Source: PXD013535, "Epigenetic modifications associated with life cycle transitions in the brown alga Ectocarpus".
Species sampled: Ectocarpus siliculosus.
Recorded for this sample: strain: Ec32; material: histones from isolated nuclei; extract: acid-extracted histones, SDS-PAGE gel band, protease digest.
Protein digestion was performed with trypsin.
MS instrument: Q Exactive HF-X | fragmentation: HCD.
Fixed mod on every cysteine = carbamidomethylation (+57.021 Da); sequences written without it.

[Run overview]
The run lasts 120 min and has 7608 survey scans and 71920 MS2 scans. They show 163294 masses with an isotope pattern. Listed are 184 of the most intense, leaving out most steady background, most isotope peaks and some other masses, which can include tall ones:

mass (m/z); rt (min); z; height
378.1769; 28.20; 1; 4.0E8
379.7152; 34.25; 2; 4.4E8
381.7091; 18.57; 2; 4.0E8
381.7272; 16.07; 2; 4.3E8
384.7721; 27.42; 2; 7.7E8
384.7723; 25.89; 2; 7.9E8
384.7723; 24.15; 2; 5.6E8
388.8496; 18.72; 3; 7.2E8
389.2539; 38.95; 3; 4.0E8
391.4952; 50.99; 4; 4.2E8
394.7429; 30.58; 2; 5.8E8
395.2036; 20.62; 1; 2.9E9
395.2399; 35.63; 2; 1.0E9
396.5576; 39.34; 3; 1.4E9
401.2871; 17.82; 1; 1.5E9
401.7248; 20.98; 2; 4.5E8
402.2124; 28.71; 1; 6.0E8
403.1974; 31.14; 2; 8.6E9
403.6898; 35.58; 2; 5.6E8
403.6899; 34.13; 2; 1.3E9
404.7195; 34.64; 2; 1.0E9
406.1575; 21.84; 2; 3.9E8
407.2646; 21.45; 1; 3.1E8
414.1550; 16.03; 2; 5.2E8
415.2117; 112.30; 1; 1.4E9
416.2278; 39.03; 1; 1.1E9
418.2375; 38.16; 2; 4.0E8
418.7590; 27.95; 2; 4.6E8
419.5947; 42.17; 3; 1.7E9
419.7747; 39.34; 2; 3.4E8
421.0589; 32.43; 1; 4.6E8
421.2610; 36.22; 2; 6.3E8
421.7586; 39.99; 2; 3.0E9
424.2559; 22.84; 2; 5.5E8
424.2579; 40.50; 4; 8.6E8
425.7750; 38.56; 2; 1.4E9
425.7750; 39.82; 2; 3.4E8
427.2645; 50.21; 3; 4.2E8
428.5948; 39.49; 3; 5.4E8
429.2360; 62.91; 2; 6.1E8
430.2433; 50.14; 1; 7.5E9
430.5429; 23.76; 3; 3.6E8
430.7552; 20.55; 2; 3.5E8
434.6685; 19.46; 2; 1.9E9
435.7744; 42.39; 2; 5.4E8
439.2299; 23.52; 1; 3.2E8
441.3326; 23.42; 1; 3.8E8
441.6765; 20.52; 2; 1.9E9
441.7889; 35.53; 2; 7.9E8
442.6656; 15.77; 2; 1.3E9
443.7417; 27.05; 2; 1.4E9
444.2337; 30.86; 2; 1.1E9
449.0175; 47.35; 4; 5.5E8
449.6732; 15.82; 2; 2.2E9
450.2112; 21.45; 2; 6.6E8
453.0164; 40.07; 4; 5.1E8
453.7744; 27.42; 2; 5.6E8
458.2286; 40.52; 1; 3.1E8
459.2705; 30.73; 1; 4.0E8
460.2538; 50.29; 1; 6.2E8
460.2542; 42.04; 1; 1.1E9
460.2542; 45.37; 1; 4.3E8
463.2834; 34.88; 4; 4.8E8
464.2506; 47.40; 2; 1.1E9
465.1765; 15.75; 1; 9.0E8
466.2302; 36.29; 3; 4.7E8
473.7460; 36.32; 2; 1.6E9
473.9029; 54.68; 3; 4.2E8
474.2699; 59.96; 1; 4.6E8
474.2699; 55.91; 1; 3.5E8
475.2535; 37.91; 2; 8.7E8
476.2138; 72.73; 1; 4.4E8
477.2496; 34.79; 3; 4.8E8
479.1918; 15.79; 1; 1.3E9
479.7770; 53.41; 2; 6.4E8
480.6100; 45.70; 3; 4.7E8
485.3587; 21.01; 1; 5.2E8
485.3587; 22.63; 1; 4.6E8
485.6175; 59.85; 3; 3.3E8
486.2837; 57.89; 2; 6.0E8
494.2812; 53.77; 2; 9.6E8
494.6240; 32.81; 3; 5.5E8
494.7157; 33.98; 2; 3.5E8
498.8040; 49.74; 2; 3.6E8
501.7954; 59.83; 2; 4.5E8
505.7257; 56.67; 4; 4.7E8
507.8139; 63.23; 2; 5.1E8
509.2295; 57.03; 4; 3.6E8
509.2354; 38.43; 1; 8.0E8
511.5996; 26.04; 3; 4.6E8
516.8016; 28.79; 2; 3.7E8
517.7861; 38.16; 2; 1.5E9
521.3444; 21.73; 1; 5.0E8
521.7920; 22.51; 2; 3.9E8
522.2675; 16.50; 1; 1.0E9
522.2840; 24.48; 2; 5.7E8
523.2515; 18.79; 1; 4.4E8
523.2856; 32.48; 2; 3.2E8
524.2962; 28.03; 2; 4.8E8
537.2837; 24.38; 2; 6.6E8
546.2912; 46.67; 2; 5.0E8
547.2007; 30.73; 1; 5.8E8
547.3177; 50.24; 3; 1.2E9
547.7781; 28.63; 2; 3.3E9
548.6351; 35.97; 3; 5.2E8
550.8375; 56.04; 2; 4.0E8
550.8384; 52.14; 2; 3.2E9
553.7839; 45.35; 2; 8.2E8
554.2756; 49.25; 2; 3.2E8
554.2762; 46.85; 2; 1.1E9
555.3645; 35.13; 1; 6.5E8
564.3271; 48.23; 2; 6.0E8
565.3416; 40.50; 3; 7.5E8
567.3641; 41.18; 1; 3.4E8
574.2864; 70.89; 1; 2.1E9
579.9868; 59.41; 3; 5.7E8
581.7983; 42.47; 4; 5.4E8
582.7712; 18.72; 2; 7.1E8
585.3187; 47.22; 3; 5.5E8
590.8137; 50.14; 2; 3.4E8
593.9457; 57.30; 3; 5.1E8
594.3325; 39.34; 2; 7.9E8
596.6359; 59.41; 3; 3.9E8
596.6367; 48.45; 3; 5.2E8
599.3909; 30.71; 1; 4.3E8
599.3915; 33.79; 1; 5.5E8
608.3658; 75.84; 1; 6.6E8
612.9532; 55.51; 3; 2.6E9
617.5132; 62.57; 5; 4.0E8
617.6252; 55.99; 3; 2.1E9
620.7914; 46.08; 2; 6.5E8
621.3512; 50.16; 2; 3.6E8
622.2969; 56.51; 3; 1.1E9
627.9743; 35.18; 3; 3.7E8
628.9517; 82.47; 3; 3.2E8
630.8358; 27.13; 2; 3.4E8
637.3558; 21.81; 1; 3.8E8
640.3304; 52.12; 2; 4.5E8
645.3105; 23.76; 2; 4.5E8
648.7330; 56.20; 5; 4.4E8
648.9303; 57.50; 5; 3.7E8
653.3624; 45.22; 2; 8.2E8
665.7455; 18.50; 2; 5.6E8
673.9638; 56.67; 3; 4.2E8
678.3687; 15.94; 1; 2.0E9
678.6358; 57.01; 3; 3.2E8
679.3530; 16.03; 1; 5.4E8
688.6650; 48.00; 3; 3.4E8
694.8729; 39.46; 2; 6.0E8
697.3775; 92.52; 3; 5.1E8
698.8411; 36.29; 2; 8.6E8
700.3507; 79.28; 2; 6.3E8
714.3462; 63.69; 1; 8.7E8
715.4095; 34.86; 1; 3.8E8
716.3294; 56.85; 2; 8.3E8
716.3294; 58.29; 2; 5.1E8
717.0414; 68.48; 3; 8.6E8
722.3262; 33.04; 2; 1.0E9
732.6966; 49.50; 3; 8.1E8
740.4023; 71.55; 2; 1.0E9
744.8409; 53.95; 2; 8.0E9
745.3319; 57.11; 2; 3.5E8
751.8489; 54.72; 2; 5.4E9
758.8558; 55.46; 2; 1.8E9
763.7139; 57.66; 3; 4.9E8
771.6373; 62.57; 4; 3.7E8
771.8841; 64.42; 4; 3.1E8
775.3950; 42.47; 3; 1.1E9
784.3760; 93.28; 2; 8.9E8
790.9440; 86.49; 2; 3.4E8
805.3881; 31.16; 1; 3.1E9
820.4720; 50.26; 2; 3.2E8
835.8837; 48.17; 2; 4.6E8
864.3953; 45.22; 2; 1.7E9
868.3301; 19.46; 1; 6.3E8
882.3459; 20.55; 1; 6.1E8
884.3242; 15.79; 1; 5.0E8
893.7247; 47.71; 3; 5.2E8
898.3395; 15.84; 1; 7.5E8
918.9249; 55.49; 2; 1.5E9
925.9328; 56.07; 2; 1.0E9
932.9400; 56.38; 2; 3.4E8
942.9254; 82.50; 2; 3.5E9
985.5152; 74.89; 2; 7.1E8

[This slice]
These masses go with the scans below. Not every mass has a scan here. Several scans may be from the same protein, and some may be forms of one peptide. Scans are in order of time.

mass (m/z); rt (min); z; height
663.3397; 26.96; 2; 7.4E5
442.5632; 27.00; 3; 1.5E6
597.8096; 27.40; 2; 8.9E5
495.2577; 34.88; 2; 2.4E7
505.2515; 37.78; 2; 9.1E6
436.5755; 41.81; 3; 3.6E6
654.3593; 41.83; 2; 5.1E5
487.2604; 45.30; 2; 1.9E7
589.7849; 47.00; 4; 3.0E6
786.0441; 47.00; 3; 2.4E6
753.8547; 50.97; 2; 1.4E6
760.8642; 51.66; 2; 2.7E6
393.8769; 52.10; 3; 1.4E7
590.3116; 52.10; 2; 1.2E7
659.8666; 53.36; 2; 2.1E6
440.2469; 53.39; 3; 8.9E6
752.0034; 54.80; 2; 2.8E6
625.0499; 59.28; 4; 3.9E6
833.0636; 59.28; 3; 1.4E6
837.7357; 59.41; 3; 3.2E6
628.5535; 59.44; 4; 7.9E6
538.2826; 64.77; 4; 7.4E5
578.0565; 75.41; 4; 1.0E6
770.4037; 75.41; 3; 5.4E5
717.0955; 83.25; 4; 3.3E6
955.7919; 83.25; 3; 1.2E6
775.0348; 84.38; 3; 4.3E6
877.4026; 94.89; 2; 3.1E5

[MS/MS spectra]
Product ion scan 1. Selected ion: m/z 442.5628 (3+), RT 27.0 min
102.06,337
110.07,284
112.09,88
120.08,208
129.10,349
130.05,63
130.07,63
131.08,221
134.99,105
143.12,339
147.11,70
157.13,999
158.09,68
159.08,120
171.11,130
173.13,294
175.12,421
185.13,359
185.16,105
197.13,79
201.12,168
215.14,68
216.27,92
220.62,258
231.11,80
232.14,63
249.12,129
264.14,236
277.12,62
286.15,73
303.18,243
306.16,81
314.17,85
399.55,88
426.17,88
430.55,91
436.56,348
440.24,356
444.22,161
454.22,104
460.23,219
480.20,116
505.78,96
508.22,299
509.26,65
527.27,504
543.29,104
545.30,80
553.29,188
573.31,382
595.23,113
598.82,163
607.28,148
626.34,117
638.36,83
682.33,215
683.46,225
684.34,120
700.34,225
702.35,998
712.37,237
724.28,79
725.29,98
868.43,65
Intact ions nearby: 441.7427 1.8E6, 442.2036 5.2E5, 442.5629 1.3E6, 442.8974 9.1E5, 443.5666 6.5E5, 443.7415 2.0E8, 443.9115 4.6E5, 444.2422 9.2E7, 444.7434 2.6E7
Assignment: EWRVEVSHQR (prob. 99%)
Protein: Similar to arginine/serine-rich splicing factor 7 (Esi_0638_0002, D7G5E4)
Ion assignments:
* 102.06 = a1
* 110.07 = H immonium
* 112.09 = R-17 immonium
* 158.09 = y1-17
* 175.12 = y1
* 220.62 = y3(2+)
* 264.14 = y4(2+)
* 286.15 = b4(2+)
* 303.18 = y2
* 399.55 = y9(3+)
* 436.56 = precursor-18(3+)
* 440.24 = y3
* 454.22 = b3-18
* 505.78 = y8(2+)
* 509.26 = y4-18
* 527.27 = y4
* 553.29 = b4-18
* 598.82 = y9(2+)
* 626.34 = y5
* 682.33 = b5-18
* 700.34 = b5
* 868.43 = b7-18

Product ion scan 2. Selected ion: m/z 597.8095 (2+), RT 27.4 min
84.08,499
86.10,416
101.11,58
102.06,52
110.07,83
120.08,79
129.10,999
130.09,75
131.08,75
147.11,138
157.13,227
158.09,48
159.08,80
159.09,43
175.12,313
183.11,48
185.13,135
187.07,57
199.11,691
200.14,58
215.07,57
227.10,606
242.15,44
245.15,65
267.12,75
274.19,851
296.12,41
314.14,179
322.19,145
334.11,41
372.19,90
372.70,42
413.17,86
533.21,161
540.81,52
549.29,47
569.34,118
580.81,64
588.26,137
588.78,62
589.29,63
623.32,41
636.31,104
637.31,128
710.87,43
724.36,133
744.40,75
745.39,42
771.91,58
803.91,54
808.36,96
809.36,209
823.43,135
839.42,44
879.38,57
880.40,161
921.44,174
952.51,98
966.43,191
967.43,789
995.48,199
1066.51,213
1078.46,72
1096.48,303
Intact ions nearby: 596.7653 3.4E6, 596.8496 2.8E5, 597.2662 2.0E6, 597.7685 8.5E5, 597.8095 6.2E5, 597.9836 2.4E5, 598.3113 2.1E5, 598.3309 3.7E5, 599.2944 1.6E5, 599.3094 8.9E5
Assignment: KAGDVTYADVR (prob. 99%)
Protein: Similar to arginine/serine-rich splicing factor 7 (Esi_0638_0002, D7G5E4)
Ion assignments:
* 84.08 = K-17 immonium
* 101.11 = a1
* 158.09 = y1-17
* 175.12 = y1
* 183.11 = b2-17
* 200.14 = b2
* 274.19 = y2
* 372.19 = b4
* 589.29 = precursor-17(2+)
* 623.32 = y5
* 724.36 = y6
* 823.43 = y7
* 921.44 = b9
* 995.48 = y9
* 1066.51 = y10

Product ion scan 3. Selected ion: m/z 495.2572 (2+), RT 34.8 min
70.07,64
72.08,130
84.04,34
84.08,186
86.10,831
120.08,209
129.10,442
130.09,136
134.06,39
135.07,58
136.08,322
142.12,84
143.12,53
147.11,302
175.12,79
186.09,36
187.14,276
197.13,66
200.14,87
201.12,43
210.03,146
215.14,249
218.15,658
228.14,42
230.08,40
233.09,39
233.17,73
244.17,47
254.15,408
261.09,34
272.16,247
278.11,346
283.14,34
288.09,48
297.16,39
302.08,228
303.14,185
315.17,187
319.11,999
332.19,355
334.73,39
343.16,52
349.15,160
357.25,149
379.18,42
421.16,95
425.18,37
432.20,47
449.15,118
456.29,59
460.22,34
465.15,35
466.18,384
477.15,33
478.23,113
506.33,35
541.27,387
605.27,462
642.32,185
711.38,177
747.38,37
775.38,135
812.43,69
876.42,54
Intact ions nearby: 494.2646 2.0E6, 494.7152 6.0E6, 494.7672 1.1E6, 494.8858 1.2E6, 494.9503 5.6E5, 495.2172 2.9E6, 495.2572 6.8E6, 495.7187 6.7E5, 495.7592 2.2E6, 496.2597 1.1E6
Assignment: ITGLPEGM(ox)R (prob. 99%)
Protein: Similar to arginine/serine-rich splicing factor 7 (Esi_0638_0002, D7G5E4)
Ion assignments:
* 70.07 = P immonium
* 84.04 = E-18 immonium
* 86.10 = L/I immonium
* 175.12 = y1
* 187.14 = a2
* 197.13 = b2-18
* 215.14 = b2
* 244.17 = a3
* 254.15 = b3-18
* 272.16 = b3
* 303.14 = y5(2+)
* 379.18 = y3
* 541.27 = y5-64
* 605.27 = y5
* 711.38 = y7-64
* 775.38 = y7
* 812.43 = y8-64
* 876.42 = y8

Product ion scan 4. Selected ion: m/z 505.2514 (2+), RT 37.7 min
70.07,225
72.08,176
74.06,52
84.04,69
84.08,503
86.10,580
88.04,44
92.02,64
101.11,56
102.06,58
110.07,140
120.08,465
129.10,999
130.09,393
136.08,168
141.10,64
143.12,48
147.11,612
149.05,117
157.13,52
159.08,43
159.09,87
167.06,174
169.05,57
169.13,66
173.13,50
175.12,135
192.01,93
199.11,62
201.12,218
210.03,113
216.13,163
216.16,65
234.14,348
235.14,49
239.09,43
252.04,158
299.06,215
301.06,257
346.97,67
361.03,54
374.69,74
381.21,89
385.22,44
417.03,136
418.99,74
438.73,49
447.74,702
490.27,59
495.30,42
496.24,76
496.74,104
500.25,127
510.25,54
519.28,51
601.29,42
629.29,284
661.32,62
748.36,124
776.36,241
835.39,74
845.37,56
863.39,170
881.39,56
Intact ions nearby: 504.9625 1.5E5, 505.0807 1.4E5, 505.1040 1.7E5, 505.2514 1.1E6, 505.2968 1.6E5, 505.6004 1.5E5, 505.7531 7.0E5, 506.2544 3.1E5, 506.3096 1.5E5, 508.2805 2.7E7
Assignment: DLRDEFSK (prob. 99%)
Protein: Similar to arginine/serine-rich splicing factor 7 (Esi_0638_0002, D7G5E4)
Ion assignments:
* 84.04 = E-18 immonium
* 84.08 = K-17 immonium
* 86.10 = L/I immonium
* 88.04 = a1
* 101.11 = K immonium
* 102.06 = E immonium
* 120.08 = F immonium
* 129.10 = y1-18
* 130.09 = y1-17
* 147.11 = y1
* 201.12 = a2
* 216.13 = y2-18
* 234.14 = y2
* 381.21 = y3
* 385.22 = b3
* 438.73 = y7-18(2+)
* 447.74 = y7(2+)
* 496.24 = precursor-18(2+)
* 500.25 = b4
* 510.25 = y4
* 601.29 = a5
* 629.29 = b5
* 748.36 = a6
* 776.36 = b6
* 835.39 = a7
* 845.37 = b7-18
* 863.39 = b7

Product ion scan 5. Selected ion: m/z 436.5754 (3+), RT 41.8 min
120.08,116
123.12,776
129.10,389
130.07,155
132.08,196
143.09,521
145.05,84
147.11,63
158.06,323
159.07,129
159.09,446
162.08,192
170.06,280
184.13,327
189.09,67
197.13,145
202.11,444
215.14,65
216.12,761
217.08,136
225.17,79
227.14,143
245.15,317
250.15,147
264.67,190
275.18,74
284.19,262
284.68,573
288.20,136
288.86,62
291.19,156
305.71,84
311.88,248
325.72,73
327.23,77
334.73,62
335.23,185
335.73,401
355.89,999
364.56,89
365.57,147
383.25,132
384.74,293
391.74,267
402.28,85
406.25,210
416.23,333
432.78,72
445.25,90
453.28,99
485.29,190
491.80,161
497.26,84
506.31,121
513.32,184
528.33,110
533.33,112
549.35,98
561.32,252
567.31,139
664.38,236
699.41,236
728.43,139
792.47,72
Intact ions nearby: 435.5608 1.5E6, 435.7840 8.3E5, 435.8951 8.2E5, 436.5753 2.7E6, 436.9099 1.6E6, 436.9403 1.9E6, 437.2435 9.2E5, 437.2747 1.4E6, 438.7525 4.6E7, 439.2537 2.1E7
Assignment: WSELKDFVRK (prob. 90%)
Protein: Similar to arginine/serine-rich splicing factor 7 (Esi_0638_0002, D7G5E4)
Ion assignments:
* 120.08 = F immonium
* 129.10 = y1-18
* 147.11 = y1
* 159.09 = W immonium
* 275.18 = y4(2+)
* 402.28 = y3
* 453.28 = y7(2+)
* 549.35 = y4
* 561.32 = y9(2+)
* 664.38 = y5
* 792.47 = y6

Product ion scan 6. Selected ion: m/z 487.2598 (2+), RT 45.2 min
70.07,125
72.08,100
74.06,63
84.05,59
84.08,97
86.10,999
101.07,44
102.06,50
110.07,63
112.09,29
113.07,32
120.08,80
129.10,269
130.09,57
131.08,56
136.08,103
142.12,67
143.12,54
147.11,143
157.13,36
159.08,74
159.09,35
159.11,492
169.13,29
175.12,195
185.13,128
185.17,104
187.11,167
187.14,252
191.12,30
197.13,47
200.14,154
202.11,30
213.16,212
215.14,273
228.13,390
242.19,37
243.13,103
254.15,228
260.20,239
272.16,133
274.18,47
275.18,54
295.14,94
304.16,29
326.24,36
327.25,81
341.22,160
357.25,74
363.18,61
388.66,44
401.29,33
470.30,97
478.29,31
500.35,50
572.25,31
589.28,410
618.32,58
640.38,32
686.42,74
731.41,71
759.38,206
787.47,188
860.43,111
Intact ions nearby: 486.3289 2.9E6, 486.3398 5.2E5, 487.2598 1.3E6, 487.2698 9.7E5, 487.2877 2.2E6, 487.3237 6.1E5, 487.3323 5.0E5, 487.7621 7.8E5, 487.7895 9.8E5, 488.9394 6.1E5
Against scan 3, this peptide measures about 15.99 Da lighter. Recurring here: that scan's b2, b3 and y1. Shifted by that mass, divided by the ion's charge: scan 3's y3 to 363.18, y5 to 589.28, y5(2+) to 295.14, y7 to 759.38, y8 to 860.43.
Assignment: ITGLPEGMR (prob. 99%)
Protein: Similar to arginine/serine-rich splicing factor 7 (Esi_0638_0002, D7G5E4)
Ion assignments:
* 70.07 = P immonium
* 74.06 = T immonium
* 84.05 = E-18 immonium
* 86.10 = L/I immonium
* 102.06 = E immonium
* 112.09 = R-17 immonium
* 175.12 = y1
* 187.14 = a2
* 197.13 = b2-18
* 215.14 = b2
* 254.15 = b3-18
* 272.16 = b3
* 295.14 = y5(2+)
* 363.18 = y3
* 572.25 = y5-17
* 589.28 = y5
* 759.38 = y7
* 860.43 = y8

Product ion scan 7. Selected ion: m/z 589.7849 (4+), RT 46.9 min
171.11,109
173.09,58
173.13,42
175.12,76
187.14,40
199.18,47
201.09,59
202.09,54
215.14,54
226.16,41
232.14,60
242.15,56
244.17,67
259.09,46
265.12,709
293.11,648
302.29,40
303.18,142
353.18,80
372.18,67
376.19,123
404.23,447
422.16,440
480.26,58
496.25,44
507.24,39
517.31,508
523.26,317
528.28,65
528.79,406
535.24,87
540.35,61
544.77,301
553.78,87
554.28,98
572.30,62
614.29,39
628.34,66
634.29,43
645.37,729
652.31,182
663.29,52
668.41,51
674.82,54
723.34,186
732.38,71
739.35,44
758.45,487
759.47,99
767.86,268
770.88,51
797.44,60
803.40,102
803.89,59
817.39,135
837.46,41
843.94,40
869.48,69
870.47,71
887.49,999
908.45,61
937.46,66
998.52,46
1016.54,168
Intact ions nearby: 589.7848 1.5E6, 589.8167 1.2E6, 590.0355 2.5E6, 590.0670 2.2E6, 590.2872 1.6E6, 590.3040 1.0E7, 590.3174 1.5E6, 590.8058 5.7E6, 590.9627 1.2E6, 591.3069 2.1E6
Assignment: KAGDVTYADVRGDEGVAEFSNR (prob. 90%)
Protein: Similar to arginine/serine-rich splicing factor 7 (Esi_0638_0002, D7G5E4)
Ion assignments:
* 175.12 = y1
* 372.18 = b4
* 376.19 = y3
* 523.26 = y4
* 572.30 = b6
* 634.29 = y5-18
* 652.31 = y5
* 674.82 = b13(2+)
* 723.34 = y6
* 739.35 = b14(2+)
* 767.86 = b15(2+)
* 817.39 = b16(2+)

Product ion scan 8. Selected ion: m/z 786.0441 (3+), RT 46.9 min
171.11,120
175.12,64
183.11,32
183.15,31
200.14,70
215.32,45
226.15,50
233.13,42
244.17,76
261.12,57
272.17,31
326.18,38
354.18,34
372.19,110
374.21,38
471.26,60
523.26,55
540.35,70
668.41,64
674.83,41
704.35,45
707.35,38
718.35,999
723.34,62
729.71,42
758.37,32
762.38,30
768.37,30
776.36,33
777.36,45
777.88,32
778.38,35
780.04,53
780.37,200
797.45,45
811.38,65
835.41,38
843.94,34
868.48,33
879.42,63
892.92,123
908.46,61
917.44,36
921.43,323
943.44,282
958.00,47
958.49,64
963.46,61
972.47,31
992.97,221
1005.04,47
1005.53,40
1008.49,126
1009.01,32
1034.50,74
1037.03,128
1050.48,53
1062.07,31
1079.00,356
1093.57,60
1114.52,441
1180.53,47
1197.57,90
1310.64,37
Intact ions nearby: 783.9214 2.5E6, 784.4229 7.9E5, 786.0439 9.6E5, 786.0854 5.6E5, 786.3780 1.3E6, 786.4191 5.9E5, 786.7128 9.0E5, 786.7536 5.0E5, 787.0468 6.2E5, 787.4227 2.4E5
The same neutral mass as scan 7, in a different charge state and at about the same time. Recurring here: scan 7's b4, b13(2+), y1 and y6.
Assignment: KAGDVTYADVRGDEGVAEFSNR (prob. 98%)
Protein: Similar to arginine/serine-rich splicing factor 7 (Esi_0638_0002, D7G5E4)
Ion assignments:
* 175.12 = y1
* 183.11 = b2-17
* 200.14 = b2
* 354.18 = b4-18
* 372.19 = b4
* 471.26 = b5
* 674.83 = b13(2+)
* 718.35 = y13(2+)
* 723.34 = y6
* 780.04 = precursor-18(3+)
* 780.37 = precursor-17(3+)
* 811.38 = y15(2+)
* 879.42 = y8
* 892.92 = y16(2+)
* 917.44 = b18(2+)
* 921.43 = b9
* 943.44 = y17(2+)
* 992.97 = y18(2+)
* 1008.49 = y9
* 1050.48 = y19(2+)
* 1079.00 = y20(2+)
* 1114.52 = y21(2+)
* 1180.53 = y11
Likely co-fragmented peptide: AVIGTVELAKEEM(ox)TAEGAPKAPK, charge 3, m/z 786.08; its peaks: b2 171.11, y2 244.17, y5 540.35, y7 668.41, y8 797.45, y9 868.48

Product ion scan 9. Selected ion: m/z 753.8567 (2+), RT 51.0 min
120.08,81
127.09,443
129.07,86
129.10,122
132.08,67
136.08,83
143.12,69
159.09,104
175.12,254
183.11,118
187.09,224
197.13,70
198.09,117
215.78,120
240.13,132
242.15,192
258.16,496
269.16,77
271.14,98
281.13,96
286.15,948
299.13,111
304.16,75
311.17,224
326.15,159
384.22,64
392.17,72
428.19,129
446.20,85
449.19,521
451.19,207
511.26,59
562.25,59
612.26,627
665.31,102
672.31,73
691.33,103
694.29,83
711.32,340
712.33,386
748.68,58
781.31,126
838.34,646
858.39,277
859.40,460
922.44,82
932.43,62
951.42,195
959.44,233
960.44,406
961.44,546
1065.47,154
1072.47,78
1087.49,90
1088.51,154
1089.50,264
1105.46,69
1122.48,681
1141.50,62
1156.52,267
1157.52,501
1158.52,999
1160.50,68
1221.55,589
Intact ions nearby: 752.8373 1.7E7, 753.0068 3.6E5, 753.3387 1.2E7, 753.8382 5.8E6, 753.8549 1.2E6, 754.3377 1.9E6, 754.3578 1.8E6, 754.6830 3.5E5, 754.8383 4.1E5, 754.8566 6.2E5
Assignment: VWVGNLGSTCEER (prob. 99%)
Protein: Similar to arginine/serine-rich splicing factor 7 (Esi_0638_0002, D7G5E4)
Ion assignments:
* 159.09 = W immonium
* 175.12 = y1
* 258.16 = a2
* 271.14 = int VGN
* 286.15 = b2
* 304.16 = y2
* 384.22 = int VGNL
* 694.29 = y5
* 781.31 = y6
* 838.34 = y7
* 951.42 = y8
* 1065.47 = y9
* 1105.46 = y10-17
* 1122.48 = y10
* 1221.55 = y11

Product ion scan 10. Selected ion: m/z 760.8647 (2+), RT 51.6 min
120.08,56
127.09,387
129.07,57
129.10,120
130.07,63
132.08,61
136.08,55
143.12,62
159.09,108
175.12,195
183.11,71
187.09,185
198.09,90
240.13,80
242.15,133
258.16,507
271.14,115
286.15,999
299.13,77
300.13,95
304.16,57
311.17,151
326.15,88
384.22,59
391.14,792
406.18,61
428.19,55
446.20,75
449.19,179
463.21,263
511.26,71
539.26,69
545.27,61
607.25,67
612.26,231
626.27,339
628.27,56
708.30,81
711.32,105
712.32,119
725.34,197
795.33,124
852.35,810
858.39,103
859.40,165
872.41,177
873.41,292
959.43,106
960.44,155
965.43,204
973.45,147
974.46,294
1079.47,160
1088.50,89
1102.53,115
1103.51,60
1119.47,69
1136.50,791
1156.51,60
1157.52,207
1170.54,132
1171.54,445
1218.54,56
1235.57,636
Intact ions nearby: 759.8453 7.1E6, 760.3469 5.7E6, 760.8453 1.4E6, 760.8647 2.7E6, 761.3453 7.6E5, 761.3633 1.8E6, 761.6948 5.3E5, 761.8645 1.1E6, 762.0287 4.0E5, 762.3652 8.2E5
Compared with scan 9, this peptide measures about 14.02 Da heavier. Recurring here: scan 9's b2, y1 and y2. Shifted by that mass: scan 9's y5 to 708.30, y6 to 795.33, y7 to 852.35, y8 to 965.43, y9 to 1079.47.
Assignment: VWVGNLGSTCE(me)ER (prob. 85%) / VWVGNLGSTCEER(me) (prob. 10%) / VWVGNLGSTCEE(me)R (prob. 5%)
Protein: Similar to arginine/serine-rich splicing factor 7 (Esi_0638_0002, D7G5E4)
Ion assignments for the leading candidate:
* 159.09 = W immonium
* 175.12 = y1
* 258.16 = a2
* 271.14 = int VGN
* 286.15 = b2
* 304.16 = y2
* 384.22 = int VGNL
* 539.26 = b5-17
* 607.25 = y4
* 708.30 = y5
* 711.32 = y12(2+)
* 795.33 = y6
* 852.35 = y7
* 965.43 = y8
* 1079.47 = y9
* 1119.47 = y10-17
* 1136.50 = y10
* 1218.54 = y11-17
* 1235.57 = y11

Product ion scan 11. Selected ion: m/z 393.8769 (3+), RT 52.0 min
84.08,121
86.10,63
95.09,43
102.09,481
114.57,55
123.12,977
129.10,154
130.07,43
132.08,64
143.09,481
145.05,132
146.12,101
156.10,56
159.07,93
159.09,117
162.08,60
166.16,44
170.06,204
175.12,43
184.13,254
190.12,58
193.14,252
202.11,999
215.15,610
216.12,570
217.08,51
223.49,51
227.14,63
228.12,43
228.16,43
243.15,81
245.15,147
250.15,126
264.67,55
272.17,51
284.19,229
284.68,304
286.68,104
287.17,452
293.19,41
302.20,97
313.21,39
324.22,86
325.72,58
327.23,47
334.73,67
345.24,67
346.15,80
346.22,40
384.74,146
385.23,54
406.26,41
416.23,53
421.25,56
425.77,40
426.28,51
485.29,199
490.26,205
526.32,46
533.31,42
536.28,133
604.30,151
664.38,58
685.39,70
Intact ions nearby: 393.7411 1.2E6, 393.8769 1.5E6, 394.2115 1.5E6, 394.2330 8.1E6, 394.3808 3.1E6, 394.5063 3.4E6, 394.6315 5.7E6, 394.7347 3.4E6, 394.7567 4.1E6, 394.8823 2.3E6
Compared with scan 5, this peptide measures about 128.10 Da lighter. Shifted by that mass: scan 5's y4 to 421.25 (y3 here), y5 to 536.28 (y4 here), y6 to 664.38 (y5 here).
Assignment: WSELKDFVR (prob. 90%)
Protein: Similar to arginine/serine-rich splicing factor 7 (Esi_0638_0002, D7G5E4)
Ion assignments:
* 84.08 = K-17 immonium
* 86.10 = L/I immonium
* 159.09 = W immonium
* 175.12 = y1
* 421.25 = y3
* 536.28 = y4
* 664.38 = y5

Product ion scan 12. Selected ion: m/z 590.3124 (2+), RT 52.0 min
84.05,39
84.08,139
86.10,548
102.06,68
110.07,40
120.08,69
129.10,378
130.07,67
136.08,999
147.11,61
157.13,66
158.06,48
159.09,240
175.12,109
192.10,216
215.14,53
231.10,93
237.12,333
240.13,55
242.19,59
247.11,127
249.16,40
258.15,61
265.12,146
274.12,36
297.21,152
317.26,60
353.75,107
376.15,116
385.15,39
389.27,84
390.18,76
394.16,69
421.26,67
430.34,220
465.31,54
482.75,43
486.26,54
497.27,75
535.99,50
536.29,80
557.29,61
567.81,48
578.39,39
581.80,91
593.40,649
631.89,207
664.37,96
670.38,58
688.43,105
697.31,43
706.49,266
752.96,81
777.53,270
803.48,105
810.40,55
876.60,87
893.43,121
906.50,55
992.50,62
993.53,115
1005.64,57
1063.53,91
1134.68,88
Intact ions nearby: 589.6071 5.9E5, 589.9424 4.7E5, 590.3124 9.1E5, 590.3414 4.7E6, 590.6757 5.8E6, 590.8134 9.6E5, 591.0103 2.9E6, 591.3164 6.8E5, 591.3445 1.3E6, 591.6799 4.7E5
The same neutral mass as scan 11, at another charge and at about the same time. Shared peaks include that scan's y1, y3, y4 and y5.
Assignment: WSELKDFVR (prob. 99%)
Protein: Similar to arginine/serine-rich splicing factor 7 (Esi_0638_0002, D7G5E4)
Ion assignments:
* 84.05 = E-18 immonium
* 84.08 = K-17 immonium
* 86.10 = L/I immonium
* 102.06 = E immonium
* 120.08 = F immonium
* 159.09 = W immonium
* 175.12 = y1
* 274.12 = b2
* 385.15 = b3-18
* 421.26 = y3
* 497.27 = y8(2+)
* 536.29 = y4
* 581.80 = precursor-17(2+)
* 664.37 = y5
* 906.50 = y7
* 993.53 = y8

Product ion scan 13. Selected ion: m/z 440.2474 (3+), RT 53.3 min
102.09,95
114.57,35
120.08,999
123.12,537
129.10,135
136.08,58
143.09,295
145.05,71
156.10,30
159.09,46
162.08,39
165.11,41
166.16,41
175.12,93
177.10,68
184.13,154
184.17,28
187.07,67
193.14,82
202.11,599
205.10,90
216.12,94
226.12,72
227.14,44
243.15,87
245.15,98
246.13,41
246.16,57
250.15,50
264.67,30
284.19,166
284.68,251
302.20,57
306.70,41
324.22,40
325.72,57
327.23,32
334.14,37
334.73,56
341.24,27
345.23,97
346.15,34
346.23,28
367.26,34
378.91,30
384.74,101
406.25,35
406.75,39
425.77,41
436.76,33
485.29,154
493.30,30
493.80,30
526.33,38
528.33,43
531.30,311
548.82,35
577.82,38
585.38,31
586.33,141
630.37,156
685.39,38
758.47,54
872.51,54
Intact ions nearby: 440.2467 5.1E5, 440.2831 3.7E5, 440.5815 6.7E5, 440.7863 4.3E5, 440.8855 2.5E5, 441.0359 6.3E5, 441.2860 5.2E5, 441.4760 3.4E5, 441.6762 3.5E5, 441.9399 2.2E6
Assignment: FGELNKVWVAR (prob. 99%)
Protein: Similar to arginine/serine-rich splicing factor 7 (Esi_0638_0002, D7G5E4)
Ion assignments:
* 120.08 = F immonium
* 159.09 = W immonium
* 175.12 = y1
* 177.10 = a2
* 205.10 = b2
* 246.16 = y2
* 334.14 = b3
* 345.23 = y3
* 436.76 = y7(2+)
* 493.30 = y8(2+)
* 493.80 = y8(2+) 13C
* 531.30 = y4
* 577.82 = y10-17(2+)
* 586.33 = y10(2+)
* 630.37 = y5
* 758.47 = y6
* 872.51 = y7

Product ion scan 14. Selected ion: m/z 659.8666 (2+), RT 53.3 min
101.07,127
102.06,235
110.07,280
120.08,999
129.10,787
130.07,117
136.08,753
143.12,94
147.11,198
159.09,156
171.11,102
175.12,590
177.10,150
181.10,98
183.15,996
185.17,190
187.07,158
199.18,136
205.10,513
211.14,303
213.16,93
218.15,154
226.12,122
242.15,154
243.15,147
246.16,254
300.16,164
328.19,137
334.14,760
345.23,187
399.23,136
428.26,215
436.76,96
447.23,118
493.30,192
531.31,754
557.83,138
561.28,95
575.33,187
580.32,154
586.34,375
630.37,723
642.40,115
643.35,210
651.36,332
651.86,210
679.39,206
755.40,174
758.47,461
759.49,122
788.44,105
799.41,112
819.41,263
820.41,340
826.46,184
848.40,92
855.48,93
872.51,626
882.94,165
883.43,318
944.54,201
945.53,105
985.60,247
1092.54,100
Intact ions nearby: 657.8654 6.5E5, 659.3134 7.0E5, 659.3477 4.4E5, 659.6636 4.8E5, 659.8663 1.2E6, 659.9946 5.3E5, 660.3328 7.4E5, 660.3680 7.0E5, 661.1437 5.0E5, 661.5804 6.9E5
The same neutral mass as scan 13, in a different charge state and at about the same time. Shared peaks include that scan's y3, y4, y5, y6, y7, y7(2+), y8(2+) and y10(2+).
Assignment: FGELNKVWVAR (prob. 99%)
Protein: Similar to arginine/serine-rich splicing factor 7 (Esi_0638_0002, D7G5E4)
Ion assignments:
* 102.06 = E immonium
* 120.08 = F immonium
* 143.12 = int VA-28
* 159.09 = W immonium
* 171.11 = int VA
* 175.12 = y1
* 177.10 = a2
* 187.07 = int GE
* 205.10 = b2
* 243.15 = int NK
* 246.16 = y2
* 300.16 = int GEL
* 334.14 = b3
* 345.23 = y3
* 436.76 = y7(2+)
* 447.23 = b4
* 493.30 = y8(2+)
* 531.31 = y4
* 557.83 = y9(2+)
* 586.34 = y10(2+)
* 630.37 = y5
* 758.47 = y6
* 788.44 = b7
* 855.48 = y7-17
* 872.51 = y7
* 985.60 = y8

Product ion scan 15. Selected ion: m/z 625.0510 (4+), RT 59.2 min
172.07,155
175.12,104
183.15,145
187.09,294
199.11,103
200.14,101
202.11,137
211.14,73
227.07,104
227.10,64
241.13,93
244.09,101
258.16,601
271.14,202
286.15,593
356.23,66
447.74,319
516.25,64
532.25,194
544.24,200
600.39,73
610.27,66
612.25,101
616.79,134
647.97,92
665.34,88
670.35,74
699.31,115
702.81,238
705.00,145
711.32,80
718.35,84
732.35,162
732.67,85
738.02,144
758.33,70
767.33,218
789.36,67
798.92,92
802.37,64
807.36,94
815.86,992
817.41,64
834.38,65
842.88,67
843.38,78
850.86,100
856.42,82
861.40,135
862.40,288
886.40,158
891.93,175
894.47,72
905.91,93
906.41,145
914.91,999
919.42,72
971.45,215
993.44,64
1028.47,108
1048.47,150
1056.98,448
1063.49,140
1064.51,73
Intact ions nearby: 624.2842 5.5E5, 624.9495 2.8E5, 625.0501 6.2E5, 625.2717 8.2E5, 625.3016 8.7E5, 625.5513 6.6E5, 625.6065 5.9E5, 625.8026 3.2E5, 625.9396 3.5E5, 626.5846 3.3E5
Assignment: VWVGNLGSTCEERDLRDEFSK (prob. 90%)
Protein: Similar to arginine/serine-rich splicing factor 7 (Esi_0638_0002, D7G5E4)
Ion assignments:
* 172.07 = int GN
* 258.16 = a2
* 271.14 = int VGN
* 286.15 = b2
* 447.74 = y7(2+)
* 610.27 = y15(3+)
* 647.97 = y16(3+)
* 705.00 = y18(3+)
* 738.02 = y19(3+)
* 802.37 = b14(2+)
* 842.88 = y13(2+)
* 843.38 = y13(2+) 13C
* 886.40 = y14(2+)
* 894.47 = y7
* 905.91 = y15-18(2+)
* 906.41 = y15-17(2+)
* 914.91 = y15(2+)
* 971.45 = y16(2+)
* 1028.47 = y17(2+)
* 1048.47 = y18-17(2+)
* 1056.98 = y18(2+)

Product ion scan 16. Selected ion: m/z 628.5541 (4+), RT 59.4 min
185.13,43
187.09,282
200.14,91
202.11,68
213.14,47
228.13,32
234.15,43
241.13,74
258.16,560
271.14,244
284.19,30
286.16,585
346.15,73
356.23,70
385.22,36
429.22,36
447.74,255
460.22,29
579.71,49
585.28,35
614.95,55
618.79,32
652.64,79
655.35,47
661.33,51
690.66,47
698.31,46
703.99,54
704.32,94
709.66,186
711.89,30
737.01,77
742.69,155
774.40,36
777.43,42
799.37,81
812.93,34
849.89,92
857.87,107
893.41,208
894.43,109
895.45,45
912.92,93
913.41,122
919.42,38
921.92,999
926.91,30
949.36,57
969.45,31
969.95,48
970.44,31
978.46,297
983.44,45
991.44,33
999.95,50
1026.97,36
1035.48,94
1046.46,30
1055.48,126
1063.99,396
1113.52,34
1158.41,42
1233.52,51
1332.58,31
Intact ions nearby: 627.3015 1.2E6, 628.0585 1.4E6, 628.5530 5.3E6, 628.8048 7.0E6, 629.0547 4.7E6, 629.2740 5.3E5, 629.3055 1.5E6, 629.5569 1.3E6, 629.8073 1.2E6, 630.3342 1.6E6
Relative to scan 15, the neutral mass is about 14.01 Da heavier. The peaks in common include scan 15's b2 and y7(2+). Moved by the same mass, divided by the ion's charge: scan 15's y13(2+) to 849.89, y14(2+) to 893.41, y15(2+) to 921.92, y15(3+) to 614.95, y16(2+) to 978.46.
Assignment: VWVGNLGSTCEER(me)DLRDEFSK (prob. 85%) / VWVGNLGSTCEERDLR(me)DEFSK (prob. 10%)
Protein: Similar to arginine/serine-rich splicing factor 7 (Esi_0638_0002, D7G5E4)
Ion assignments for the leading candidate:
* 200.14 = int NL-28
* 228.13 = int NL
* 234.15 = y2
* 258.16 = a2
* 271.14 = int VGN
* 286.16 = b2
* 385.22 = b3
* 447.74 = y7(2+)
* 614.95 = y15(3+)
* 652.64 = y16(3+)
* 690.66 = y17(3+)
* 709.66 = y18(3+)
* 742.69 = y19(3+)
* 799.37 = y12(2+)
* 849.89 = y13(2+)
* 893.41 = y14(2+)
* 912.92 = y15-18(2+)
* 913.41 = y15-17(2+)
* 921.92 = y15(2+)
* 969.45 = y16-18(2+)
* 969.95 = y16-17(2+)
* 978.46 = y16(2+)
* 1026.97 = y17-17(2+)
* 1035.48 = y17(2+)
* 1055.48 = y18-17(2+)
* 1063.99 = y18(2+)
* 1113.52 = y19(2+)

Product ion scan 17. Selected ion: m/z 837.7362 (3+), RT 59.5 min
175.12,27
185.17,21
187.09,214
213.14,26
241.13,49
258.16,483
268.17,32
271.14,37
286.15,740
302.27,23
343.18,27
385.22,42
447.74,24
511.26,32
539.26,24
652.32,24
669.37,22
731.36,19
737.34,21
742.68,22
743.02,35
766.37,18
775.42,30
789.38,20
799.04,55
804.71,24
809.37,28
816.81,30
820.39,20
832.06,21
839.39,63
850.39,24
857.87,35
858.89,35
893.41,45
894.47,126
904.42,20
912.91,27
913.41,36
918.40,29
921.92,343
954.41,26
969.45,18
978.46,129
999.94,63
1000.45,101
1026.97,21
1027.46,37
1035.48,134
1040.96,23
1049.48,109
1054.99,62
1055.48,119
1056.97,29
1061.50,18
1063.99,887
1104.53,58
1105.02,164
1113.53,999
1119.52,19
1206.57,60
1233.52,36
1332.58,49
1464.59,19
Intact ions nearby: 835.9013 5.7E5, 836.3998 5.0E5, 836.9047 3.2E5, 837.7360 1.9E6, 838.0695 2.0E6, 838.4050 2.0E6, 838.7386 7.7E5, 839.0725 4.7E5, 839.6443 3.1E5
The same neutral mass as scan 16, in a different charge state and at about the same time. The peaks in common include scan 16's y7(2+), y14(2+), y15(2+), y16(2+), y17(2+), y18(2+), y19(2+) and y19(3+).
Assignment: VWVGNLGSTCEER(me)DLRDEFSK (prob. 90%)
Protein: Similar to arginine/serine-rich splicing factor 7 (Esi_0638_0002, D7G5E4)
Ion assignments:
* 258.16 = a2
* 271.14 = int VGN
* 286.15 = b2
* 343.18 = int WVG
* 385.22 = b3
* 447.74 = y7(2+)
* 539.26 = b5-17
* 669.37 = b6
* 742.68 = y19(3+)
* 743.02 = y19(3+) 13C
* 804.71 = y20(3+)
* 809.37 = b14(2+)
* 832.06 = precursor-17(3+)
* 893.41 = y14(2+)
* 894.47 = y7
* 912.91 = y15-18(2+)
* 913.41 = y15-17(2+)
* 921.92 = y15(2+)
* 969.45 = y16-18(2+)
* 978.46 = y16(2+)
* 1026.97 = y17-17(2+)
* 1035.48 = y17(2+)
* 1054.99 = y18-18(2+)
* 1055.48 = y18-17(2+)
* 1063.99 = y18(2+)
* 1104.53 = y19-18(2+)
* 1105.02 = y19-17(2+)
* 1113.53 = y19(2+)
* 1206.57 = y20(2+)
* 1332.58 = b12

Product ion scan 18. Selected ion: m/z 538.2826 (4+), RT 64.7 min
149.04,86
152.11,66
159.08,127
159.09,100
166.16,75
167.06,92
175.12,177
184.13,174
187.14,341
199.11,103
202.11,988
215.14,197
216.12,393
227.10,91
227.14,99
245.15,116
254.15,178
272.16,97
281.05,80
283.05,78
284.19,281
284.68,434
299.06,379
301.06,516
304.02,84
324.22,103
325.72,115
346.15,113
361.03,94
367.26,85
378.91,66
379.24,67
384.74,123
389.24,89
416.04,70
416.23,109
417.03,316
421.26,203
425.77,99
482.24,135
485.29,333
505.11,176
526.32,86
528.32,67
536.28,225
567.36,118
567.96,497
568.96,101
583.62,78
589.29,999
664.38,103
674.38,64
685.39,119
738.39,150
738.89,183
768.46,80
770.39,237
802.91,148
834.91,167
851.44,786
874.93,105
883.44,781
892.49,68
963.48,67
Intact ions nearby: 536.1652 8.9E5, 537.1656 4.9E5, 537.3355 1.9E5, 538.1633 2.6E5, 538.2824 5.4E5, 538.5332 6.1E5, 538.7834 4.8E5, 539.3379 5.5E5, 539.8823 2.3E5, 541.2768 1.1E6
Against scan 3, this peptide measures about 1160.60 Da heavier. Shared peaks include scan 3's b2, b3 and y1. Shifted by that mass, divided by the ion's charge: scan 3's y5(2+) to 883.44 (y14(2+) here).
Assignment: ITGLPEGM(ox)RWSELKDFVR (prob. 99%)
Protein: Similar to arginine/serine-rich splicing factor 7 (Esi_0638_0002, D7G5E4)
Ion assignments:
* 159.09 = W immonium
* 175.12 = y1
* 187.14 = a2
* 215.14 = b2
* 254.15 = b3-18
* 272.16 = b3
* 389.24 = y6(2+)
* 421.26 = y3
* 536.28 = y4
* 589.29 = y14(3+)
* 664.38 = y5
* 738.39 = y12-64(2+)
* 738.89 = y12-64(2+) 13C
* 770.39 = y12(2+)
* 802.91 = y13-64(2+)
* 834.91 = y13(2+)
* 851.44 = y14-64(2+)
* 874.93 = y14-17(2+)
* 883.44 = y14(2+)

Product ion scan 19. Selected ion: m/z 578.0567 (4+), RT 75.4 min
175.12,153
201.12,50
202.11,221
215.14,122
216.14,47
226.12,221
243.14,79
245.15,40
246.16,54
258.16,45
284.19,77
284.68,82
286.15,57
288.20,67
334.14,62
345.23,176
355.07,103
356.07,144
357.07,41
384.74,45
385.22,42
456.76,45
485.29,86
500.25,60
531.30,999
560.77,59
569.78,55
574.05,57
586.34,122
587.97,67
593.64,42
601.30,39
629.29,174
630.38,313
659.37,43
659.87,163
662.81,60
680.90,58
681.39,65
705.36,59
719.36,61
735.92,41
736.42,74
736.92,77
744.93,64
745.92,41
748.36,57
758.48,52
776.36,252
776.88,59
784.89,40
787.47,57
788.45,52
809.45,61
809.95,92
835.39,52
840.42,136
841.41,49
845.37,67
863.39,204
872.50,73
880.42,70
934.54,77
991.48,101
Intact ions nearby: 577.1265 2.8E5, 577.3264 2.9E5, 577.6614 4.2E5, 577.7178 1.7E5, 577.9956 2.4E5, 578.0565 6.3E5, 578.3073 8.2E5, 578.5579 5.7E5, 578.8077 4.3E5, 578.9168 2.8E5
Relative to scan 13, this peptide measures about 990.48 Da heavier. Shared peaks include that scan's y1, y2, y3, y4, y5, y6, y7 and y10(2+).
Assignment: DLRDEFSKFGELNKVWVAR (prob. 99%)
Protein: Similar to arginine/serine-rich splicing factor 7 (Esi_0638_0002, D7G5E4)
Ion assignments:
* 175.12 = y1
* 201.12 = a2
* 215.14 = int EL-28
* 216.14 = int SK
* 243.14 = int EL
* 246.16 = y2
* 258.16 = int VW-28
* 286.15 = int VW
* 334.14 = int FGE
* 345.23 = y3
* 385.22 = b3
* 500.25 = b4
* 531.30 = y4
* 560.77 = b9-18(2+)
* 569.78 = b9(2+)
* 586.34 = y10(2+)
* 593.64 = b15(3+)
* 601.30 = a5
* 629.29 = b5
* 630.38 = y5
* 659.87 = y11(2+)
* 662.81 = b11(2+)
* 719.36 = b12(2+)
* 748.36 = a6
* 758.48 = y6
* 776.36 = b6
* 835.39 = a7
* 840.42 = b14(2+)
* 845.37 = b7-18
* 863.39 = b7
* 872.50 = y7
* 991.48 = b8

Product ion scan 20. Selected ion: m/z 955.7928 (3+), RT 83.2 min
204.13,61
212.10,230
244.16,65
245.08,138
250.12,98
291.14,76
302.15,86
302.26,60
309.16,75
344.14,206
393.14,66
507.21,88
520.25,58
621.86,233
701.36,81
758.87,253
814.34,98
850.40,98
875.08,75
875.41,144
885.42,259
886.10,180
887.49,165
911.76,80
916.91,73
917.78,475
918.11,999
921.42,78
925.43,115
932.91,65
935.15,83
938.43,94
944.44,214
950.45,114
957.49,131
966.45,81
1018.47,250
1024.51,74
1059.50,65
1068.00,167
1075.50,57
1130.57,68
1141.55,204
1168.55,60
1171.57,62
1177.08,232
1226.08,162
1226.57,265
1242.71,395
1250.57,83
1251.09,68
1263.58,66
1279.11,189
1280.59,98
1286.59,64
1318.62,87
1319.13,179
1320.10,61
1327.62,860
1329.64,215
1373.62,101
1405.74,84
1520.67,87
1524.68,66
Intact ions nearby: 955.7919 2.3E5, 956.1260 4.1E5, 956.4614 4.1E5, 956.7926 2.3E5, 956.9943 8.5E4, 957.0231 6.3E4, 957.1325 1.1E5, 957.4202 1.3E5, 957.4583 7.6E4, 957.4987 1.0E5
Assignment: NPPGFAFVWFADDRDAGDAVREIDGK (prob. 99%)
Protein: Similar to arginine/serine-rich splicing factor 7 (Esi_0638_0002, D7G5E4)
Ion assignments:
* 204.13 = y2
* 212.10 = b2
* 291.14 = b3-18
* 302.15 = int PGF
* 309.16 = b3
* 520.25 = int PGFAF
* 701.36 = y13(2+)
* 758.87 = y14(2+)
* 885.42 = y24(3+)
* 887.49 = y8
* 916.91 = y17-17(2+)
* 917.78 = y25(3+)
* 918.11 = y25(3+) 13C
* 925.43 = y17(2+)
* 1018.47 = y18(2+)
* 1059.50 = y19-17(2+)
* 1068.00 = y19(2+)
* 1130.57 = y11
* 1141.55 = y20(2+)
* 1168.55 = y21-17(2+)
* 1177.08 = y21(2+)
* 1250.57 = y22(2+)
* 1279.11 = y23(2+)
* 1318.62 = y24-18(2+)
* 1319.13 = y24-17(2+)
* 1327.62 = y24(2+)

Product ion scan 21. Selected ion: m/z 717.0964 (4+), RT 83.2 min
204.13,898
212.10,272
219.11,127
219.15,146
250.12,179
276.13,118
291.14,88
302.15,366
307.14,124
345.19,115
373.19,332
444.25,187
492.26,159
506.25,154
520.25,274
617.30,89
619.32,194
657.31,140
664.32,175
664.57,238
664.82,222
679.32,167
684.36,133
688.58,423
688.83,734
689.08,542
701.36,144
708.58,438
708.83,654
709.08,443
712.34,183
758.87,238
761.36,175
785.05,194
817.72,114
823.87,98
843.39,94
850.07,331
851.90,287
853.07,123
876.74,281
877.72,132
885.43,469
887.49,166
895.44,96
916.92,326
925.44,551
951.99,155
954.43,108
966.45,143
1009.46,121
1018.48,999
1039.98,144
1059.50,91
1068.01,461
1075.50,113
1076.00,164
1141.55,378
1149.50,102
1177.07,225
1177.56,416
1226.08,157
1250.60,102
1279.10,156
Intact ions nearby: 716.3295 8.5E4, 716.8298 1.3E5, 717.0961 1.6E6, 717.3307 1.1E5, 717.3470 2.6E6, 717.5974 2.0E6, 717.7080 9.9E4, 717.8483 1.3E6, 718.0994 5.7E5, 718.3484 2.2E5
The same neutral mass as scan 20, in a different charge state and at about the same time. Shared peaks include scan 20's y17(2+), y18(2+), y19(2+), y20(2+), y21(2+), y22(2+), y23(2+) and y24(3+).
Assignment: NPPGFAFVWFADDRDAGDAVREIDGK (prob. 99%)
Protein: Similar to arginine/serine-rich splicing factor 7 (Esi_0638_0002, D7G5E4)
Ion assignments:
* 204.13 = y2
* 212.10 = b2
* 219.11 = int FA
* 276.13 = int GFA
* 291.14 = b3-18
* 302.15 = int PGF
* 373.19 = int PGFA
* 444.25 = y8(2+)
* 506.25 = y14(3+)
* 520.25 = int PGFAF
* 617.30 = y17(3+)
* 619.32 = int PGFAFV
* 664.32 = y24(4+)
* 664.57 = y24(4+) 13C
* 664.82 = y24(4+) 13C2
* 679.32 = y18(3+)
* 688.58 = y25(4+)
* 688.83 = y25(4+) 13C
* 689.08 = y25(4+) 13C2
* 701.36 = y13(2+)
* 712.34 = y19(3+)
* 758.87 = y14(2+)
* 761.36 = y20(3+)
* 785.05 = y21(3+)
* 843.39 = y16-17(2+)
* 851.90 = y16(2+)
* 853.07 = y23(3+)
* 885.43 = y24(3+)
* 887.49 = y8
* 916.92 = y17-17(2+)
* 925.44 = y17(2+)
* 1009.46 = y18-18(2+)
* 1018.48 = y18(2+)
* 1059.50 = y19-17(2+)
* 1068.01 = y19(2+)
* 1141.55 = y20(2+)
* 1177.07 = y21(2+)
* 1250.60 = y22(2+)
* 1279.10 = y23(2+)

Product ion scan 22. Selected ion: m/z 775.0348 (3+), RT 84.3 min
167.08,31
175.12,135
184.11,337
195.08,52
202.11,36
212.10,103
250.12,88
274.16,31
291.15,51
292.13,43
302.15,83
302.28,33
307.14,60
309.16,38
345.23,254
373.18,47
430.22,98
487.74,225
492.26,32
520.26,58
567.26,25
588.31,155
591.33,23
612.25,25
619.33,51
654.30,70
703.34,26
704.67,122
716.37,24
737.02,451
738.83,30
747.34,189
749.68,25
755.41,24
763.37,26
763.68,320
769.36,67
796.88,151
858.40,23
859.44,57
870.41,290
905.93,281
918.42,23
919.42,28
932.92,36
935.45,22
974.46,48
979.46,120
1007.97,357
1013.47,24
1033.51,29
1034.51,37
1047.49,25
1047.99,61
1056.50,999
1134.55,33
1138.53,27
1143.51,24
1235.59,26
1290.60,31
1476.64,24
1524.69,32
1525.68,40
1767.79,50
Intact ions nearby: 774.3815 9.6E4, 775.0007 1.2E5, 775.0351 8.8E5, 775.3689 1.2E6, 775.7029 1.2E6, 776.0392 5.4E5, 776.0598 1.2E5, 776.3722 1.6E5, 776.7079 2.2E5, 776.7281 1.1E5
Against scan 21, the neutral mass is about 542.27 Da lighter. Shared peaks include that scan's b2. Moved by the same mass, divided by the ion's charge: scan 21's y8 to 345.23 (y3 here), y13(2+) to 430.22 (y8(2+) here), y14(2+) to 487.74 (y9(2+) here), y17(2+) to 654.30 (y12(2+) here), y18(2+) to 747.34 (y13(2+) here).
Assignment: NPPGFAFVWFADDRDAGDAVR (prob. 99%)
Protein: Similar to arginine/serine-rich splicing factor 7 (Esi_0638_0002, D7G5E4)
Ion assignments:
* 175.12 = y1
* 184.11 = a2
* 195.08 = b2-17
* 212.10 = b2
* 291.15 = b3-18
* 292.13 = b3-17
* 302.15 = int PGF
* 309.16 = b3
* 345.23 = y3
* 373.18 = int PGFA
* 430.22 = y8(2+)
* 487.74 = y9(2+)
* 520.26 = int PGFAF
* 567.26 = b6-17
* 588.31 = y6
* 619.33 = int PGFAFV
* 654.30 = y12(2+)
* 703.34 = y7
* 704.67 = y19(3+)
* 737.02 = y20(3+)
* 738.83 = y13-17(2+)
* 747.34 = y13(2+)
* 769.36 = precursor-17(3+)
* 796.88 = y14(2+)
* 859.44 = y8
* 870.41 = y15(2+)
* 905.93 = y16(2+)
* 974.46 = y9
* 979.46 = y17(2+)
* 1007.97 = y18(2+)
* 1047.49 = y19-18(2+)
* 1047.99 = y19-17(2+)
* 1056.50 = y19(2+)
* 1143.51 = y11-17
* 1476.64 = y13-17

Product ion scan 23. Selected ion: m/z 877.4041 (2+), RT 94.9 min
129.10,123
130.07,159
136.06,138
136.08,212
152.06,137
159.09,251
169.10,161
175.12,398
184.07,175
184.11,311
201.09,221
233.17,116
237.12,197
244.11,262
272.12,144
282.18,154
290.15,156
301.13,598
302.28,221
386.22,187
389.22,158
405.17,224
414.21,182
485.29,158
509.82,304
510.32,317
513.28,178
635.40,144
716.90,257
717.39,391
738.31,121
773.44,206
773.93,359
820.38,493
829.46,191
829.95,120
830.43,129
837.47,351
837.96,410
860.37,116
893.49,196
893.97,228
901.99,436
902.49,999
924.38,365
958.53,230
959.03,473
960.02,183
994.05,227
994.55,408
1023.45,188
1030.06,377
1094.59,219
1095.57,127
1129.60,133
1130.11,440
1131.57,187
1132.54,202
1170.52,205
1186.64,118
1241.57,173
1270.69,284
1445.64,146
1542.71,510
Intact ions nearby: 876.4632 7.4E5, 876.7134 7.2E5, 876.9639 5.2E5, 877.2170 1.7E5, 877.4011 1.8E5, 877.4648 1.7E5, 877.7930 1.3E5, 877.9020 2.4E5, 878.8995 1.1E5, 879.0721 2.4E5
Assignment: NPPGFAFVWFADDRD (prob. 99%)
Protein: Similar to arginine/serine-rich splicing factor 7 (Esi_0638_0002, D7G5E4)
Ion assignments:
* 159.09 = W immonium
* 184.11 = a2
* 290.15 = y2
* 405.17 = y3
* 738.31 = y6
* 820.38 = y14(2+)
* 830.43 = b8
* 924.38 = y7
* 1023.45 = y8
* 1170.52 = y9
* 1241.57 = y10
* 1445.64 = y12
* 1542.71 = y13

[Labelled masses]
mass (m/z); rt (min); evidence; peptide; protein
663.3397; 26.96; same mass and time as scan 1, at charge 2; EWRVEVSHQR; Similar to arginine/serine-rich splicing factor 7 (D7G5E4)
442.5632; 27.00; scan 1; EWRVEVSHQR; Similar to arginine/serine-rich splicing factor 7 (D7G5E4)
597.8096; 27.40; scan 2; KAGDVTYADVR; Similar to arginine/serine-rich splicing factor 7 (D7G5E4)
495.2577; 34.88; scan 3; ITGLPEGM(ox)R; Similar to arginine/serine-rich splicing factor 7 (D7G5E4)
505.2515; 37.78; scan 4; DLRDEFSK; Similar to arginine/serine-rich splicing factor 7 (D7G5E4)
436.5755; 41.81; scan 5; WSELKDFVRK; Similar to arginine/serine-rich splicing factor 7 (D7G5E4)
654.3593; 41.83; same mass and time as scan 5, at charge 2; WSELKDFVRK; Similar to arginine/serine-rich splicing factor 7 (D7G5E4)
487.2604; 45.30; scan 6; ITGLPEGMR; Similar to arginine/serine-rich splicing factor 7 (D7G5E4)
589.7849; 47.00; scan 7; KAGDVTYADVRGDEGVAEFSNR; Similar to arginine/serine-rich splicing factor 7 (D7G5E4)
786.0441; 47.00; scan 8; KAGDVTYADVRGDEGVAEFSNR; Similar to arginine/serine-rich splicing factor 7 (D7G5E4)
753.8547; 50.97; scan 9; VWVGNLGSTCEER; Similar to arginine/serine-rich splicing factor 7 (D7G5E4)
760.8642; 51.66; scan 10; VWVGNLGSTCE(me)ER (site uncertain); Similar to arginine/serine-rich splicing factor 7 (D7G5E4)
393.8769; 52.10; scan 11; WSELKDFVR; Similar to arginine/serine-rich splicing factor 7 (D7G5E4)
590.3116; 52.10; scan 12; WSELKDFVR; Similar to arginine/serine-rich splicing factor 7 (D7G5E4)
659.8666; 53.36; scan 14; FGELNKVWVAR; Similar to arginine/serine-rich splicing factor 7 (D7G5E4)
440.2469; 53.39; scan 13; FGELNKVWVAR; Similar to arginine/serine-rich splicing factor 7 (D7G5E4)
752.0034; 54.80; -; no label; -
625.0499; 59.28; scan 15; VWVGNLGSTCEERDLRDEFSK; Similar to arginine/serine-rich splicing factor 7 (D7G5E4)
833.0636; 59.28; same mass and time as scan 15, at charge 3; VWVGNLGSTCEERDLRDEFSK; Similar to arginine/serine-rich splicing factor 7 (D7G5E4)
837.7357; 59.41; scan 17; VWVGNLGSTCEER(me)DLRDEFSK; Similar to arginine/serine-rich splicing factor 7 (D7G5E4)
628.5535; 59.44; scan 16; VWVGNLGSTCEER(me)DLRDEFSK (site uncertain); Similar to arginine/serine-rich splicing factor 7 (D7G5E4)
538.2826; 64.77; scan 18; ITGLPEGM(ox)RWSELKDFVR; Similar to arginine/serine-rich splicing factor 7 (D7G5E4)
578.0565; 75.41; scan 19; DLRDEFSKFGELNKVWVAR; Similar to arginine/serine-rich splicing factor 7 (D7G5E4)
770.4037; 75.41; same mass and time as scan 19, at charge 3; DLRDEFSKFGELNKVWVAR; Similar to arginine/serine-rich splicing factor 7 (D7G5E4)
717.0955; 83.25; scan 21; NPPGFAFVWFADDRDAGDAVREIDGK; Similar to arginine/serine-rich splicing factor 7 (D7G5E4)
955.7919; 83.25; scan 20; NPPGFAFVWFADDRDAGDAVREIDGK; Similar to arginine/serine-rich splicing factor 7 (D7G5E4)
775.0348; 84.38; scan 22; NPPGFAFVWFADDRDAGDAVR; Similar to arginine/serine-rich splicing factor 7 (D7G5E4)
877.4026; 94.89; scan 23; NPPGFAFVWFADDRD; Similar to arginine/serine-rich splicing factor 7 (D7G5E4)

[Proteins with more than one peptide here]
- Scans 1, 2, 3, 4, 5, 6, 7, 8, 9, 10, 11, 12, 13, 14, 15, 16, 17, 18, 19, 20, 21, 22 and 23: 15 peptides of Similar to arginine/serine-rich splicing factor 7 (Esi_0638_0002, D7G5E4). These scans cover residues 9-66, 72-81 and 129-168 of its 249 residues.